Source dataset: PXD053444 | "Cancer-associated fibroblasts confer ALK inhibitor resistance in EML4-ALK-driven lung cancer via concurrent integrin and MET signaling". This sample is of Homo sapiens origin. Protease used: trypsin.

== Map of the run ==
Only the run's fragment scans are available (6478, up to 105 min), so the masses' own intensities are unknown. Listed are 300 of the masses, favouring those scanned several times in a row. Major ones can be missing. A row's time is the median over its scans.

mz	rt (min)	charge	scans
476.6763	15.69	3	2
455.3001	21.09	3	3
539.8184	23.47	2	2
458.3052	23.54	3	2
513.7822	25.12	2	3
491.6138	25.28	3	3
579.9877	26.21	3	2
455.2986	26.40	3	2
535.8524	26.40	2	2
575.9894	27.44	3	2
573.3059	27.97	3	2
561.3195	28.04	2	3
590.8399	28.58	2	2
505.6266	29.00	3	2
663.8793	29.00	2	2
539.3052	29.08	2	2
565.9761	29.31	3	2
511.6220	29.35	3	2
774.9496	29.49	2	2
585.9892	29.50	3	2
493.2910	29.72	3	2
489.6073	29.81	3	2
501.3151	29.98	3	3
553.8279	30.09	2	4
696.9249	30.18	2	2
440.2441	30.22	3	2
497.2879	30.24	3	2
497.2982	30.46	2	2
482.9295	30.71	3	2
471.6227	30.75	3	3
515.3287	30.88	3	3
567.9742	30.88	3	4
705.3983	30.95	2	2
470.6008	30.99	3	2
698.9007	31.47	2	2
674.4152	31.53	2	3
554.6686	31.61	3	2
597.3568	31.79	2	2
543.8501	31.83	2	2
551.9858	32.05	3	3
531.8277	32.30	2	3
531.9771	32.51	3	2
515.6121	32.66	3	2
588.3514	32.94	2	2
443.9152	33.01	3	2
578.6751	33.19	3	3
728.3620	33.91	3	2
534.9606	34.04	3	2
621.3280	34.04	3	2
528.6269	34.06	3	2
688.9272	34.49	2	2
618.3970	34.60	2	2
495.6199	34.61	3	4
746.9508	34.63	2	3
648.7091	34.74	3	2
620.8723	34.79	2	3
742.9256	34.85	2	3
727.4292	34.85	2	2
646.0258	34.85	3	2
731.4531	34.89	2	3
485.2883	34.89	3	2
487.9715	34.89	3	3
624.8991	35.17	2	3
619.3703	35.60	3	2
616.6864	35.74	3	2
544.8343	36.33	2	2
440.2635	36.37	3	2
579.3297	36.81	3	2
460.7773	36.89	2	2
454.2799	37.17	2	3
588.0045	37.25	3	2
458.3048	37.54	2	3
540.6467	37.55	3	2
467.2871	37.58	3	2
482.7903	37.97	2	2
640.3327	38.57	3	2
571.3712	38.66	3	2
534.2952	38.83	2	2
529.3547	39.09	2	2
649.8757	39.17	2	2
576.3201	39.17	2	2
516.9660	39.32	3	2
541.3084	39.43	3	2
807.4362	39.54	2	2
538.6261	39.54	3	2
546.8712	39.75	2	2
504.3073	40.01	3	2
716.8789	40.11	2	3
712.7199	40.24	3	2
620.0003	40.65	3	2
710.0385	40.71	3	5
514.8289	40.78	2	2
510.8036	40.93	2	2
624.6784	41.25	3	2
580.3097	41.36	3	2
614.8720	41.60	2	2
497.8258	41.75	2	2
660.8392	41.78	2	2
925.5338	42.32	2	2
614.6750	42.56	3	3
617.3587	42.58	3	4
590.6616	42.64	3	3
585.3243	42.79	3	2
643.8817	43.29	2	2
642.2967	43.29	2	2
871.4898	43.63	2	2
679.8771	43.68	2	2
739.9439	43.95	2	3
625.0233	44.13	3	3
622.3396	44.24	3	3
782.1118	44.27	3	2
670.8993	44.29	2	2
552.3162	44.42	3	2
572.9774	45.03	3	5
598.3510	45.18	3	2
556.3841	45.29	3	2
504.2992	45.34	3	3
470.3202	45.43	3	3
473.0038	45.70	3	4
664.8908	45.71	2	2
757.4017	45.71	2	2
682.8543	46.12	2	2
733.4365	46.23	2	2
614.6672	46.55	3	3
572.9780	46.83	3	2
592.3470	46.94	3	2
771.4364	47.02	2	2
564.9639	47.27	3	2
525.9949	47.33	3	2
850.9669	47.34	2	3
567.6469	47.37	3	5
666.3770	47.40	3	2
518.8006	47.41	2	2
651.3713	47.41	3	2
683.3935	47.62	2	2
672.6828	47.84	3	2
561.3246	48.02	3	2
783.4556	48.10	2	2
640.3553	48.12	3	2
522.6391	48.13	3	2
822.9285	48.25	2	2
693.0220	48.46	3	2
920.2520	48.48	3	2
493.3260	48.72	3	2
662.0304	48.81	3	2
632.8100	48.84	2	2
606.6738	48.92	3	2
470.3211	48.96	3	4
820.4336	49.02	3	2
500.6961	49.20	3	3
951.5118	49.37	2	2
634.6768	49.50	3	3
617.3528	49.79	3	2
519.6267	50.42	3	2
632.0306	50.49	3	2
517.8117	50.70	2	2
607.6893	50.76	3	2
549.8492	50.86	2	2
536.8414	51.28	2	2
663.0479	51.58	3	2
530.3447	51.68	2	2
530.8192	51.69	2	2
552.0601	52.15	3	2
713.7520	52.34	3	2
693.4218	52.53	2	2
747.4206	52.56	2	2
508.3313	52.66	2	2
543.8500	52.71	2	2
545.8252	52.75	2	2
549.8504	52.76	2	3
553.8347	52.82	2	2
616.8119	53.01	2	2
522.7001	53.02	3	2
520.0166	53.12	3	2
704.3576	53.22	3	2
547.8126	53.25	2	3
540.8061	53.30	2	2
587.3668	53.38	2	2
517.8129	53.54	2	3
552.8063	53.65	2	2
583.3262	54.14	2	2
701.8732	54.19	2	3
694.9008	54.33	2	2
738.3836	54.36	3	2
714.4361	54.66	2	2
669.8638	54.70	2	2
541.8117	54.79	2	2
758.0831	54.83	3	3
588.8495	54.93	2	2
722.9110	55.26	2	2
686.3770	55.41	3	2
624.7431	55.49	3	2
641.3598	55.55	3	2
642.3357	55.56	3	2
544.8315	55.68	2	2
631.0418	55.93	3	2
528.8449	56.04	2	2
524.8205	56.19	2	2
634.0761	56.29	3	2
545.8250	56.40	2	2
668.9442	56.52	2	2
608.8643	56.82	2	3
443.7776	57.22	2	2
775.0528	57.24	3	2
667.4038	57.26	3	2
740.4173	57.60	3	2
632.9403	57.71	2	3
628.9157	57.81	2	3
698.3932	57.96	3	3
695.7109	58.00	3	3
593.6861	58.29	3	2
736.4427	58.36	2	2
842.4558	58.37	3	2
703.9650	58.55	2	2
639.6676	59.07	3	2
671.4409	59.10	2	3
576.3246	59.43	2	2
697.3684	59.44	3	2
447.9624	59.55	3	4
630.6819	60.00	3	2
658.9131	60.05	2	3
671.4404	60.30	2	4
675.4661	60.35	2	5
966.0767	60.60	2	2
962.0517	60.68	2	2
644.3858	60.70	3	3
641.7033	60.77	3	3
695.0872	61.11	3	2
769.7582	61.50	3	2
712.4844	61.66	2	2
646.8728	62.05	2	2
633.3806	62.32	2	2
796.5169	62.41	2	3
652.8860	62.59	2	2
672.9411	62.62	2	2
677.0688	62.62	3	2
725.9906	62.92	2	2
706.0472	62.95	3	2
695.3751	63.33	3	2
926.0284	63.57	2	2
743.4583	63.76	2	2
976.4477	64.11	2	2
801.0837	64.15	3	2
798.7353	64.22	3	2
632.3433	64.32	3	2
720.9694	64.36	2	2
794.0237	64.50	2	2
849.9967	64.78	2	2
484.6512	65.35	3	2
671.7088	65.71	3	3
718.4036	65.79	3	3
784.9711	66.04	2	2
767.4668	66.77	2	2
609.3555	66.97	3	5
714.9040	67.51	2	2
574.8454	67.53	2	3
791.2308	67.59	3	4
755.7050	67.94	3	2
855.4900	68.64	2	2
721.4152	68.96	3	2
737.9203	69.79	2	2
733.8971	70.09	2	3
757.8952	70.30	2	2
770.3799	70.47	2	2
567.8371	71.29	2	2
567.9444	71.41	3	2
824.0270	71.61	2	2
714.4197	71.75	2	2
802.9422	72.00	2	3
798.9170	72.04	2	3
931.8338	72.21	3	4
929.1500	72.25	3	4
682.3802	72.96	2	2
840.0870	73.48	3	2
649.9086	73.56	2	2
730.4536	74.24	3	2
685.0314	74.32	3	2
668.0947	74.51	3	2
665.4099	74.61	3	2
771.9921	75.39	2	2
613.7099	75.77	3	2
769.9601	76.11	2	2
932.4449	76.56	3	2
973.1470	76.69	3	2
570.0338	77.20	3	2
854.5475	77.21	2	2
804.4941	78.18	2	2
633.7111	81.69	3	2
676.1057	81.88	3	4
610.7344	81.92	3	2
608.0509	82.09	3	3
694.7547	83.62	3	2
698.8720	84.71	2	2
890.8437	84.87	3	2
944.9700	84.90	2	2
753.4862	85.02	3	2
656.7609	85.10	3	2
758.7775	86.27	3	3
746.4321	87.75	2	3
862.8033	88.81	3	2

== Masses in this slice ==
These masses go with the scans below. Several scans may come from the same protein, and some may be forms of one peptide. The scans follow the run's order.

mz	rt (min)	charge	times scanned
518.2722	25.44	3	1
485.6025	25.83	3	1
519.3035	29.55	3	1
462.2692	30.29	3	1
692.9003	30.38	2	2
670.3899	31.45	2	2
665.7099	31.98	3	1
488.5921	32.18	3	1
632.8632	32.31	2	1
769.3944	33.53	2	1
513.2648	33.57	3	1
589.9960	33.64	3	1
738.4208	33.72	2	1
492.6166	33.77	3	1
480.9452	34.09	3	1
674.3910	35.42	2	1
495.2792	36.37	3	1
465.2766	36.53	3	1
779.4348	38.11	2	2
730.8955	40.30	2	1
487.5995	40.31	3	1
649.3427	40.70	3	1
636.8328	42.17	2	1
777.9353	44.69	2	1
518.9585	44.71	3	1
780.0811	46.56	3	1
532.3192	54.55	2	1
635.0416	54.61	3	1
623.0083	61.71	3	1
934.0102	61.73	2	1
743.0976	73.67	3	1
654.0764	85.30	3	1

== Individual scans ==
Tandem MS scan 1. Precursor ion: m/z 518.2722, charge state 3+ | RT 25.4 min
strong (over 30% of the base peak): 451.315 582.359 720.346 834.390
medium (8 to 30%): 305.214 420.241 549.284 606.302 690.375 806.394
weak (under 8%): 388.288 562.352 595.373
Top hit: (tmtpro)-DEGNNHMK(tmtpro) (99%)
From: Small glutamine-rich tetratricopeptide repeat-containing protein beta (SGTB, Q96EQ0)
Fragment assignments: b5 834.390, y2 582.359, y1 451.315, b4 720.346, b1 420.241, a5 806.394, tag ion 305.214, b2 549.284, b3 606.302

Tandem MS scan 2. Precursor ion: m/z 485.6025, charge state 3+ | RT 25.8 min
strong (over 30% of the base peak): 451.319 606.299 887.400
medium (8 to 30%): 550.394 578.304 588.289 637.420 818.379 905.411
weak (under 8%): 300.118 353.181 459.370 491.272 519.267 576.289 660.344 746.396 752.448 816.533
Top hit: FRQSSPDSVK(tmtpro) (99%)
From: Collagen alpha-3(VI) chain (COL6A3, P12111)
Fragment assignments: y1 451.319, b5 606.299, b8-H2O 887.400, b7 818.379, b8 905.411, b5-H2O 588.289, y3 637.420, a5 578.304, int(SPD) 300.118, y4 752.448, b4 519.267, a4 491.272

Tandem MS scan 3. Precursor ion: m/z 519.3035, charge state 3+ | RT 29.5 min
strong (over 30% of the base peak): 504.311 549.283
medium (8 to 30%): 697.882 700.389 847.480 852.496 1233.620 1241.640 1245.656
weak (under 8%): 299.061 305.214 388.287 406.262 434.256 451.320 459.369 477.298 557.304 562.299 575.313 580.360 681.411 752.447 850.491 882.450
Top hit: (tmtpro)-EDVRATEK(tmtpro) (99%)
From: Exosome complex component CSL4 (EXOSC1, Q9Y3B2)
Fragment assignments: b2 549.283, y6^2+ 504.311, y4 752.447, y1 451.320, tag ion 305.214, b1 434.256, y3 681.411, y2 580.360, a1 406.262

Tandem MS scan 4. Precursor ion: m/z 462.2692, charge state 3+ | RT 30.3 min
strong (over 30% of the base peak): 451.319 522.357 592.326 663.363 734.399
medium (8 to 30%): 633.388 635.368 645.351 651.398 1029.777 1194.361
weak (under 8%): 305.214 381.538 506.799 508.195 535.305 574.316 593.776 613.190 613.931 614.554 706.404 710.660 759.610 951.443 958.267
Top hit: (tmtpro)-TEGAAEAK(tmtpro) (99%)
From: Brain acid soluble protein 1 (BASP1, P80723)
Fragment assignments: b4 663.363, y1 451.319, y2 522.357, b3 592.326, b5 734.399, y3-H2O 633.388, y3 651.398, a4 635.368, b4-H2O 645.351, b2 535.305, tag ion 305.214, a5 706.404, b3-H2O 574.316

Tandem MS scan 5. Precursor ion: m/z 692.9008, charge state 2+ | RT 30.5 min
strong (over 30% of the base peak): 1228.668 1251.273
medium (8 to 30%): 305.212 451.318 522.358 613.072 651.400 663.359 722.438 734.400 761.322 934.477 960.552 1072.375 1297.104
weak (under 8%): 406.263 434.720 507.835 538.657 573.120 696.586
The same neutral mass as scan 4, in a different charge state and at about the same time. The peaks in common include that scan's b4, b5, y1, y2 and y3.
Top hit: (tmtpro)-TEGAAEAK(tmtpro) (99%)
From: Brain acid soluble protein 1 (BASP1, P80723)
Fragment assignments: b7 934.477, y2 522.358, y1 451.318, y3 651.400, y4 722.438, b5 734.400, b4 663.359, tag ion 305.212, b1 406.263

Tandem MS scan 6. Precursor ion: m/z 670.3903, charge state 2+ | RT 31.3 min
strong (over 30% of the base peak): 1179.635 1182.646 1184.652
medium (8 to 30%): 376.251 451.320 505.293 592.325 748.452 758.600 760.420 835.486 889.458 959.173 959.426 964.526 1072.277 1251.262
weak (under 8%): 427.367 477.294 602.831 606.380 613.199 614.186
Top hit: (tmtpro)-AESPAEK(tmtpro) (99%)
From: Apoptotic chromatin condensation inducer in the nucleus (ACIN1, Q9UKV3)
Fragment assignments: y4 748.452, b3 592.325, b2 505.293, y1 451.320, y5 835.486, b1 376.251, b6 889.458, y6 964.526, b5 760.420, a2 477.294

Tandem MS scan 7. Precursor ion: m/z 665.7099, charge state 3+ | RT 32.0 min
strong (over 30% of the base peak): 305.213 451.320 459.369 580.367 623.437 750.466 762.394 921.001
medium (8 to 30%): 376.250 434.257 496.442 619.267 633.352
Top hit: (tmtpro)-AQEENRNVAVEK(tmtpro) (99%)
From: Stromal interaction molecule 2 (STIM2, Q9P246)
Fragment assignments: b4 762.394, y2 580.367, y1 451.320, tag ion 305.213, y4 750.466, b3 633.352, b1 376.250

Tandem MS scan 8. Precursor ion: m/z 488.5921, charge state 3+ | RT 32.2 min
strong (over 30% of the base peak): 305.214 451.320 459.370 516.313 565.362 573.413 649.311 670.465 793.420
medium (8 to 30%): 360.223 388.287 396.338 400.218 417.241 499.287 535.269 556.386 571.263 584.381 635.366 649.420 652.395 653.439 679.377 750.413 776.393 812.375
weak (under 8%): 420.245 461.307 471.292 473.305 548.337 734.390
Top hit: (tmtpro)-DDNYSNK(tmtpro) (99%)
From: Mitochondrial ribonuclease P catalytic subunit (PRORP, O15091)
Fragment assignments: b3 649.311, tag ion 305.214, y1 451.320, y2 565.362, y3 652.395, b2 535.269, b4 812.375, y3-NH3 635.366, y2-NH3 548.337, b1 420.245

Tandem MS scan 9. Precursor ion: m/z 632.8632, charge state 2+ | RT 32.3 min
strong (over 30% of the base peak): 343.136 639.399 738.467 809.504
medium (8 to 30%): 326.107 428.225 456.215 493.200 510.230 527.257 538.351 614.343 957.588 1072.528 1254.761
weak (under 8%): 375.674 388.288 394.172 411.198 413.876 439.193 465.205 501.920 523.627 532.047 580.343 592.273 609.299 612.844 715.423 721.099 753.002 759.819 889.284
Top hit: NNNLAVTSK(tmtpro) (99%)
From: V-type proton ATPase subunit C 1 (ATP6V1C1, P21283)
Fragment assignments: y3 639.399, y5 809.504, y4 738.467, b3 343.136, y2 538.351, b4 456.215, b3-NH3 326.107, b5-NH3 510.230, b5 527.257, a4 428.225, b4-NH3 439.193, b6-NH3 609.299

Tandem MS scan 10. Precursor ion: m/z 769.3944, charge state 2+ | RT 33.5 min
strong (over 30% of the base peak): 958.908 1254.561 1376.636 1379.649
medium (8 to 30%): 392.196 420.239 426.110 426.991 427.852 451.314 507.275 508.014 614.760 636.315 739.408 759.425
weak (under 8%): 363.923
Top hit: (tmtpro)-DSEYC(cam)QK(tmtpro) (98%)
From: ATP-dependent RNA helicase DHX29 (DHX29, Q7Z478)
Fragment assignments: y3 739.408, b1 420.239, b3 636.315, y1 451.314, b2 507.275

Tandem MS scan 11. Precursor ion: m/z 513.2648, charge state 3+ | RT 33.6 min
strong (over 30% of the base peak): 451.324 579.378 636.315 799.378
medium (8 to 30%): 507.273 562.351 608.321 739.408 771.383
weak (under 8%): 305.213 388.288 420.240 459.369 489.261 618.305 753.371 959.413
The same neutral mass as scan 10, in a different charge state and at about the same time. Recurring here: scan 10's b1, b2, b3, y1 and y3.
Top hit: (tmtpro)-DSEYC(cam)QK(tmtpro) (99%)
From: ATP-dependent RNA helicase DHX29 (DHX29, Q7Z478)
Fragment assignments: b3 636.315, b4 799.378, y1 451.324, y2 579.378, y2-NH3 562.351, a4 771.383, b2 507.273, y3 739.408, a3 608.321, b1 420.240, tag ion 305.213, b5 959.413, b2-H2O 489.261, b3-H2O 618.305

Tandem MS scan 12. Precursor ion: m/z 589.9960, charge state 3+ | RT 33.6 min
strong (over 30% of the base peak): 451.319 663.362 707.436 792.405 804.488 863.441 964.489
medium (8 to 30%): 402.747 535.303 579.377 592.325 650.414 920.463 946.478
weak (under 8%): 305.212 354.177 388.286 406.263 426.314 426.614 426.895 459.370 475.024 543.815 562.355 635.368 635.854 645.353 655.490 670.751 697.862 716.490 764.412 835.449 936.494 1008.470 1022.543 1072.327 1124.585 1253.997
Top hit: (tmtpro)-TEGAEATPGAQK(tmtpro) (99%)
From: Gamma-interferon-inducible protein 16 (IFI16, Q16666)
Fragment assignments: y5 804.488, b7 964.489, b5 792.405, b6 863.441, y1 451.319, y4 707.436, b4 663.362, y2 579.377, b7-H2O 946.478, b3 592.325, y3 650.414, y5^2+ 402.747, b2 535.303, int(PGAQ) 354.177, a7 936.494, a6 835.449, tag ion 305.212, b1 406.263, y2-NH3 562.355, a4 635.368, a5 764.412, b4-H2O 645.353

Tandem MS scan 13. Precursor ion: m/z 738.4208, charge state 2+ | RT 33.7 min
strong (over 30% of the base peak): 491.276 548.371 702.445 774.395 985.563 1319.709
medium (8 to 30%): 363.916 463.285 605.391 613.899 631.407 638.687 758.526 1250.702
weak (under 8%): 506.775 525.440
Top hit: (tmtpro)-GEPGEPGPK(tmtpro) (99%)
From: Collagen alpha-3(VI) chain (COL6A3, P12111)
Fragment assignments: y4 702.445, b2 491.276, y2 548.371, y7 985.563, b5 774.395, y3 605.391, a2 463.285

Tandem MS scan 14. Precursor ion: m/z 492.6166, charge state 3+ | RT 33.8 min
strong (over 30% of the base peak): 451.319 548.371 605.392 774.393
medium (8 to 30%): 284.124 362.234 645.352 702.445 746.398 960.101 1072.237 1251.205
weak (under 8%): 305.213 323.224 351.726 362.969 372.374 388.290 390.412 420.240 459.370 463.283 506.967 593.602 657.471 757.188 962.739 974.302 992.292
The same neutral mass as scan 13, at another charge and at about the same time. Shared peaks include scan 13's b5, y2, y3 and y4.
Top hit: (tmtpro)-GEPGEPGPK(tmtpro) (99%)
From: Collagen alpha-3(VI) chain (COL6A3, P12111)
Fragment assignments: b5 774.393, y2 548.371, y3 605.392, y1 451.319, b4 645.352, a5 746.398, y4 702.445, int(EPG) 284.124, b1 362.234, tag ion 305.213, a2 463.283, y4^2+ 351.726

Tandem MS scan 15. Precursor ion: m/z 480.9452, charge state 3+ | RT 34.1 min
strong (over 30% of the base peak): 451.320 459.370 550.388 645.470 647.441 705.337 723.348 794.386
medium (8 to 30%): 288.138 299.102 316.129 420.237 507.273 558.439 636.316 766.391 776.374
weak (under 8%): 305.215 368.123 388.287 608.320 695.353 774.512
Top hit: (tmtpro)-DSESAPVK(tmtpro) (99%)
From: SWI/SNF complex subunit SMARCC2 (SMARCC2, Q8TAQ2)
Fragment assignments: y1 451.320, y3 647.441, b4-H2O 705.337, b5 794.386, b4 723.348, y2 550.388, b3 636.316, b2 507.273, a5 766.391, b5-H2O 776.374, b1 420.237, a4 695.353, tag ion 305.215, a3 608.320

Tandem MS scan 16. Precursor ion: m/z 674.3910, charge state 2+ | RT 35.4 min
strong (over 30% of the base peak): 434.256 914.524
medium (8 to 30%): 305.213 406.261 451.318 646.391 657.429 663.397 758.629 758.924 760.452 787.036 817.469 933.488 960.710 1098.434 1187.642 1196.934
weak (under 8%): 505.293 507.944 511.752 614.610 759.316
Top hit: (tmtpro)-EPGPPDK(tmtpro) (99%)
From: Splicing factor, arginine/serine-rich 19 (SCAF1, Q9H7N4)
Fragment assignments: y6 914.524, b1 434.256, y1 451.318, y4 760.452, a1 406.261, y3 663.397, y5 817.469, tag ion 305.213

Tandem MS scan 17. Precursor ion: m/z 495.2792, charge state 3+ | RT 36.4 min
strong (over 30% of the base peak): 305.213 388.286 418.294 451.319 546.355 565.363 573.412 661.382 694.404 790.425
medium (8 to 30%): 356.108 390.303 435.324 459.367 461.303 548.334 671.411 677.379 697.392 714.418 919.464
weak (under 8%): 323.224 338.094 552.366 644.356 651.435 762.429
Top hit: (tmtpro)-IQDEENK(tmtpro) (99%)
From: ERO1-like protein alpha (ERO1A, Q96HE7)
Fragment assignments: b1 418.294, b3 661.382, y2 565.363, y1 451.319, b2 546.355, b4 790.425, tag ion 305.213, y3 694.404, y2-NH3 548.334, b5 919.464, a1 390.303, y3-NH3 677.379, b3-NH3 644.356, a4 762.429

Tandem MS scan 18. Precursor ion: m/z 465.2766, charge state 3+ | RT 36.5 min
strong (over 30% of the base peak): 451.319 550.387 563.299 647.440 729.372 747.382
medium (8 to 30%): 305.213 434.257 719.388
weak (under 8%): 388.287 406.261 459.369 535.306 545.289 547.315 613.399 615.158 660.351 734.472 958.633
Top hit: (tmtpro)-EEPSPVK(tmtpro) (99%)
From: Microtubule-associated protein 1B (MAP1B, P46821)
Fragment assignments: y1 451.319, b2 563.299, b4 747.382, y3 647.440, y2 550.387, b4-H2O 729.372, b1 434.257, a4 719.388, tag ion 305.213, a2 535.306, y4 734.472, b3 660.351, a1 406.261, b2-H2O 545.289

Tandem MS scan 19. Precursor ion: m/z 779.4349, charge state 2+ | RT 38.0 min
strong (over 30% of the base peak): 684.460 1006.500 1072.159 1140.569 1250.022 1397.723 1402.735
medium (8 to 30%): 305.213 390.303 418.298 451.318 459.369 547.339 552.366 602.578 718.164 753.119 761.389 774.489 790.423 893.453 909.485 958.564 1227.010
Top hit: (tmtpro)-IEQDTDTK(tmtpro) (99%)
From: Insulin-like growth factor 2 mRNA-binding protein 3 (IGF2BP3, O00425)
Fragment assignments: b6 1006.500, y7 1140.569, y2 552.366, b1 418.298, b4 790.423, tag ion 305.213, b2 547.339, y1 451.318, a1 390.303

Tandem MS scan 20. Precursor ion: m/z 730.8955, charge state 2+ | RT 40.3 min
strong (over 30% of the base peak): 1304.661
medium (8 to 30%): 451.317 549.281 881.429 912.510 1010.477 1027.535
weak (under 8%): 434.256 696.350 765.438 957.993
Top hit: (tmtpro)-EDFGQEK(tmtpro) (99%)
From: Microtubule-associated protein 1B (MAP1B, P46821)
Fragment assignments: y5 912.510, b2 549.281, b6 1010.477, y1 451.317, b5 881.429, y6 1027.535, y4 765.438, b1 434.256, b3 696.350

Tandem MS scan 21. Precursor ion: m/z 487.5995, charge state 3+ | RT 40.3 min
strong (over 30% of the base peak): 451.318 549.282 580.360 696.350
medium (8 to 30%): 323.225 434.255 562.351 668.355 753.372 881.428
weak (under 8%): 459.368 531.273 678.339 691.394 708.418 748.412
Same neutral mass as scan 20, at another charge and at about the same time. The peaks in common include that scan's b1, b2, b3, b5 and y1.
Top hit: (tmtpro)-EDFGQEK(tmtpro) (99%)
From: Microtubule-associated protein 1B (MAP1B, P46821)
Fragment assignments: b2 549.282, y1 451.318, y2 580.360, b3 696.350, b4 753.372, b1 434.255, b5 881.428, a3 668.355, y2-H2O 562.351, y4-NH3 748.412, b2-H2O 531.273, y3-NH3 691.394, y3 708.418, b3-H2O 678.339

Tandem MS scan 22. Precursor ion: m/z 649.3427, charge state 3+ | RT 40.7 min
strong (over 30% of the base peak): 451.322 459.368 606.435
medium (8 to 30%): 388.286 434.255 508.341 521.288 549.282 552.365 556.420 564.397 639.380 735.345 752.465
Top hit: (tmtpro)-EDGESTDRLMGK(tmtpro) (99%)
From: Breakpoint cluster region protein (BCR, P11274)
Fragment assignments: y1 451.322, b4 735.345, b1 434.255, b2 549.282, y2 508.341, y3 639.380, y4 752.465, a2 521.288

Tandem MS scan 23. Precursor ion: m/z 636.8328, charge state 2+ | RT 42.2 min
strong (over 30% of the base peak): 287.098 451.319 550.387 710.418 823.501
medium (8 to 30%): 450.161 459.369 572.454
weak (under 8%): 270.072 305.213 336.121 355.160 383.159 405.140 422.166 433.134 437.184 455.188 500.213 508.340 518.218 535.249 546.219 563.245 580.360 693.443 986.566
Top hit: NGDYLC(cam)VK(tmtpro) (99%)
From: Eukaryotic translation initiation factor 3 subunit B (EIF3B, P55884)
Fragment assignments: y3 710.418, y1 451.319, y2 550.387, b3 287.098, y4 823.501, b4 450.161, b5 563.245, y5 986.566, a4 422.166, b3-NH3 270.072, b4-NH3 433.134, tag ion 305.213, b5-NH3 546.219, a5 535.249, int(YLC(cam)) 437.184

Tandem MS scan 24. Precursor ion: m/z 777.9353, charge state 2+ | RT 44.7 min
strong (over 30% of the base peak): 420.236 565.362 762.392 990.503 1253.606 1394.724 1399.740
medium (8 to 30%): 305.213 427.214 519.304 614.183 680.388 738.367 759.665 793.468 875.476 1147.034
Top hit: (tmtpro)-DVQDLDGGK(tmtpro) (99%)
From: RUN and FYVE domain-containing protein 1 (RUFY1, Q96T51)
Fragment assignments: b6 990.503, y3 565.362, b4 762.392, b1 420.236, y4 680.388, y5 793.468, b5 875.476, tag ion 305.213, b2 519.304

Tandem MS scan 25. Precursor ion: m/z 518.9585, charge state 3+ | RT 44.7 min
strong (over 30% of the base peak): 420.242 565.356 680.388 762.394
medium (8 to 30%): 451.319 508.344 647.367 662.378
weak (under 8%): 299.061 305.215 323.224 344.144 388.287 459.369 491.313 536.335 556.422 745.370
Same neutral mass as scan 24, at another charge and at about the same time. Shared peaks include that scan's b1, b4, y3 and y4.
Top hit: (tmtpro)-DVQDLDGGK(tmtpro) (99%)
From: RUN and FYVE domain-containing protein 1 (RUFY1, Q96T51)
Fragment assignments: b4 762.394, y4 680.388, y3 565.356, b1 420.242, b3 647.367, y1 451.319, y2 508.344, y4-H2O 662.378, tag ion 305.215, b4-NH3 745.370, a2 491.313, int(DLD) 344.144

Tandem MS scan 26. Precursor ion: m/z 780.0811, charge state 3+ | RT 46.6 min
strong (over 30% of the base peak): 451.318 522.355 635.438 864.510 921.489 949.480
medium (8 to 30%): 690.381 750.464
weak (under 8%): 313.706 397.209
Top hit: (tmtpro)-RGGDAGMPGIEENDLAK(tmtpro) (90%)
From: Protein GOLM2 (GOLM2, Q6P4E1)
Fragment assignments: y2 522.355, b7 949.480, y1 451.318, a7 921.489, y5 864.510, y3 635.438, y4 750.464, b4 690.381, int(PGIE) 397.209

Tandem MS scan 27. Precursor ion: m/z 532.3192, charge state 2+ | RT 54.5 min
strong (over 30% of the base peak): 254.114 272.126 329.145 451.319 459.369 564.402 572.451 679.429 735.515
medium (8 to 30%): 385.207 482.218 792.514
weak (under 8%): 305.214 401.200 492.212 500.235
Top hit: (ac)-GTALDIK(tmtpro) (99%)
From: Vacuolar protein sorting-associated protein 26C (VPS26C, O14972)
Fragment assignments: y1 451.319, b3 272.126, y3 679.429, b3-H2O 254.114, y2 564.402, y4 792.514, b4 385.207, b5-H2O 482.218, tag ion 305.214, b5 500.235, int(TALD) 401.200

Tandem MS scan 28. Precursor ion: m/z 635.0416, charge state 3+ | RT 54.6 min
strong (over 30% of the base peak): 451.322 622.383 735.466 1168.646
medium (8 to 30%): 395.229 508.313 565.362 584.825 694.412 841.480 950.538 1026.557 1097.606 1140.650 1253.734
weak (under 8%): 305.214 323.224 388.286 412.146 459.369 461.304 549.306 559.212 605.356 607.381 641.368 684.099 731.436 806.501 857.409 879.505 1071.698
Top hit: (tmtpro)-RSSIMAFAIGNK(tmtpro) (99%)
From: Collagen alpha-3(VI) chain (COL6A3, P12111)
Fragment assignments: y3 622.383, b8 1168.646, y1 451.322, y4 735.466, a8 1140.650, b6 950.538, b7 1097.606, y2 565.362, b8^2+ 584.825, b5 879.505, tag ion 305.214, a3 607.381, b4-NH3 731.436, y3-NH3 605.356, y5 806.501, b7^2+ 549.306, b9^2+ 641.368

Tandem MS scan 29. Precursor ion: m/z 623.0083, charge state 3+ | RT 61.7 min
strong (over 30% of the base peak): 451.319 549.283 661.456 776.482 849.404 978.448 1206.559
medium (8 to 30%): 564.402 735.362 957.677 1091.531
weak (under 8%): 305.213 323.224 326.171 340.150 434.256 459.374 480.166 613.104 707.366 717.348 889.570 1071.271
Top hit: (tmtpro)-EDWNEIDPIK(tmtpro) (99%)
From: Polypeptide N-acetylgalactosaminyltransferase 2 (GALNT2, Q10471)
Fragment assignments: y3 661.456, b5 978.448, y1 451.319, b4 849.404, y4 776.482, b7 1206.559, b2 549.283, b3 735.362, y2 564.402, b6 1091.531, b1 434.256, y5 889.570, tag ion 305.213, int(IDP) 326.171, b3-H2O 717.348, a3 707.366

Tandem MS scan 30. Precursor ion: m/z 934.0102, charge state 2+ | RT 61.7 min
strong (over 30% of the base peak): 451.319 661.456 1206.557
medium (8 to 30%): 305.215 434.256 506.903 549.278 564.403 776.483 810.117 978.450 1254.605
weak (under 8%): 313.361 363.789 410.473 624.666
Same neutral mass as scan 29, at another charge and at about the same time. Recurring here: that scan's b1, b2, b5, b7, y1, y2, y3 and y4.
Top hit: (tmtpro)-EDWNEIDPIK(tmtpro) (99%)
From: Polypeptide N-acetylgalactosaminyltransferase 2 (GALNT2, Q10471)
Fragment assignments: y3 661.456, b7 1206.557, y1 451.319, b5 978.450, b2 549.278, y4 776.483, y2 564.403, b1 434.256, tag ion 305.215

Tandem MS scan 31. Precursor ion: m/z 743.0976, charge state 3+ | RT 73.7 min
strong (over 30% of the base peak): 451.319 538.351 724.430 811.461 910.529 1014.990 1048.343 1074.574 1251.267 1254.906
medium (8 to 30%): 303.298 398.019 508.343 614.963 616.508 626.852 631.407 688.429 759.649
Top hit: (tmtpro)-LVNGMGQSLIVSWSK(tmtpro) (99%)
From: Exportin-T (XPOT, O43592)
Fragment assignments: y2 538.351, y4 811.461, y1 451.319, y5 910.529, y3 724.430, b4 688.429, b3 631.407

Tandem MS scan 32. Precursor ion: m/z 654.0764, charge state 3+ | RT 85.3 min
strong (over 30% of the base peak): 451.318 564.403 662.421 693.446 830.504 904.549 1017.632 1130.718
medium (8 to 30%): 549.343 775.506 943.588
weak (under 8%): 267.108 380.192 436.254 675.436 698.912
Top hit: (tmtpro)-MLLLEILHEIK(tmtpro) (99%)
From: ERO1-like protein alpha (ERO1A, Q96HE7)
Fragment assignments: b5 904.549, b7 1130.718, b6 1017.632, y4 830.504, y2 564.403, y3 693.446, y1 451.318, b3 662.421, b4 775.506, y5 943.588, b2 549.343, int(HE) 267.108, int(LHE) 380.192, b1 436.254, y3-H2O 675.436, b9^2+ 698.912

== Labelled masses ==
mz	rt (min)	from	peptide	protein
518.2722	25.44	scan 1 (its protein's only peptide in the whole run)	(tmtpro)-DEGNNHMK(tmtpro)	SGTB (rests on one peptide)
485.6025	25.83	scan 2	FRQSSPDSVK(tmtpro)	COL6A3
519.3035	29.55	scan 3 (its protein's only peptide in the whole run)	(tmtpro)-EDVRATEK(tmtpro)	EXOSC1 (rests on one peptide)
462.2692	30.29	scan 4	(tmtpro)-TEGAAEAK(tmtpro)	BASP1
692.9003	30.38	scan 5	(tmtpro)-TEGAAEAK(tmtpro)	BASP1
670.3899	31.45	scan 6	(tmtpro)-AESPAEK(tmtpro)	ACIN1
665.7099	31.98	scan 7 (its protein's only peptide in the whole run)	(tmtpro)-AQEENRNVAVEK(tmtpro)	STIM2 (rests on one peptide)
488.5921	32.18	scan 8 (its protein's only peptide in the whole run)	(tmtpro)-DDNYSNK(tmtpro)	PRORP (rests on one peptide)
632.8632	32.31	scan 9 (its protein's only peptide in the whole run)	NNNLAVTSK(tmtpro)	ATP6V1C1 (rests on one peptide)
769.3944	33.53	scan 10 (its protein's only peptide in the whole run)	(tmtpro)-DSEYC(cam)QK(tmtpro)	DHX29 (rests on one peptide)
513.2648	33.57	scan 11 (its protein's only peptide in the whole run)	(tmtpro)-DSEYC(cam)QK(tmtpro)	DHX29 (rests on one peptide)
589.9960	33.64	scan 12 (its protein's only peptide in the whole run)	(tmtpro)-TEGAEATPGAQK(tmtpro)	IFI16 (rests on one peptide)
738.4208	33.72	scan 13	(tmtpro)-GEPGEPGPK(tmtpro)	COL6A3
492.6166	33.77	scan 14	(tmtpro)-GEPGEPGPK(tmtpro)	COL6A3
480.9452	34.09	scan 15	(tmtpro)-DSESAPVK(tmtpro)	SMARCC2
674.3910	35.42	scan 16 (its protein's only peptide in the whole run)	(tmtpro)-EPGPPDK(tmtpro)	SCAF1 (rests on one peptide)
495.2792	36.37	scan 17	(tmtpro)-IQDEENK(tmtpro)	ERO1A
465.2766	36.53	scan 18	(tmtpro)-EEPSPVK(tmtpro)	MAP1B
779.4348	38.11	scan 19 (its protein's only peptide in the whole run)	(tmtpro)-IEQDTDTK(tmtpro)	IGF2BP3 (rests on one peptide)
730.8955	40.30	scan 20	(tmtpro)-EDFGQEK(tmtpro)	MAP1B
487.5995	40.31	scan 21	(tmtpro)-EDFGQEK(tmtpro)	MAP1B
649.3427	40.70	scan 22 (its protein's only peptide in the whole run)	(tmtpro)-EDGESTDRLMGK(tmtpro)	BCR (rests on one peptide)
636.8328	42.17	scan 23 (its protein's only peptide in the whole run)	NGDYLC(cam)VK(tmtpro)	EIF3B (rests on one peptide)
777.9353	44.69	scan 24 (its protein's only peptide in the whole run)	(tmtpro)-DVQDLDGGK(tmtpro)	RUFY1 (rests on one peptide)
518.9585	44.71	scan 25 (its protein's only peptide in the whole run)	(tmtpro)-DVQDLDGGK(tmtpro)	RUFY1 (rests on one peptide)
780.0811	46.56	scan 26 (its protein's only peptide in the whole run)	(tmtpro)-RGGDAGMPGIEENDLAK(tmtpro)	GOLM2 (rests on one peptide)
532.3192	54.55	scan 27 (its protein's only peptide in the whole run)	(ac)-GTALDIK(tmtpro)	VPS26C (rests on one peptide)
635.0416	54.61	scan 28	(tmtpro)-RSSIMAFAIGNK(tmtpro)	COL6A3
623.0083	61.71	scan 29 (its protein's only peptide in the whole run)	(tmtpro)-EDWNEIDPIK(tmtpro)	GALNT2 (rests on one peptide)
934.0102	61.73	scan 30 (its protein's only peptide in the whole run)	(tmtpro)-EDWNEIDPIK(tmtpro)	GALNT2 (rests on one peptide)
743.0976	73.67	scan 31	(tmtpro)-LVNGMGQSLIVSWSK(tmtpro)	XPOT
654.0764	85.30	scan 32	(tmtpro)-MLLLEILHEIK(tmtpro)	ERO1A

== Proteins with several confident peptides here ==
- Scans 2, 13, 14 and 28: 3 peptides of Collagen alpha-3(VI) chain (COL6A3, P12111). These scans cover residues 574-585, 1937-1946 and 2273-2281 of its 3177 residues.
- Scans 17 and 32: 2 peptides of ERO1-like protein alpha (ERO1A, Q96HE7). These scans cover residues 335-352 of its 468 residues.
- Scans 18, 20 and 21: 2 peptides of Microtubule-associated protein 1B (MAP1B, P46821). These scans cover residues 611-617 and 1470-1476 of its 2468 residues.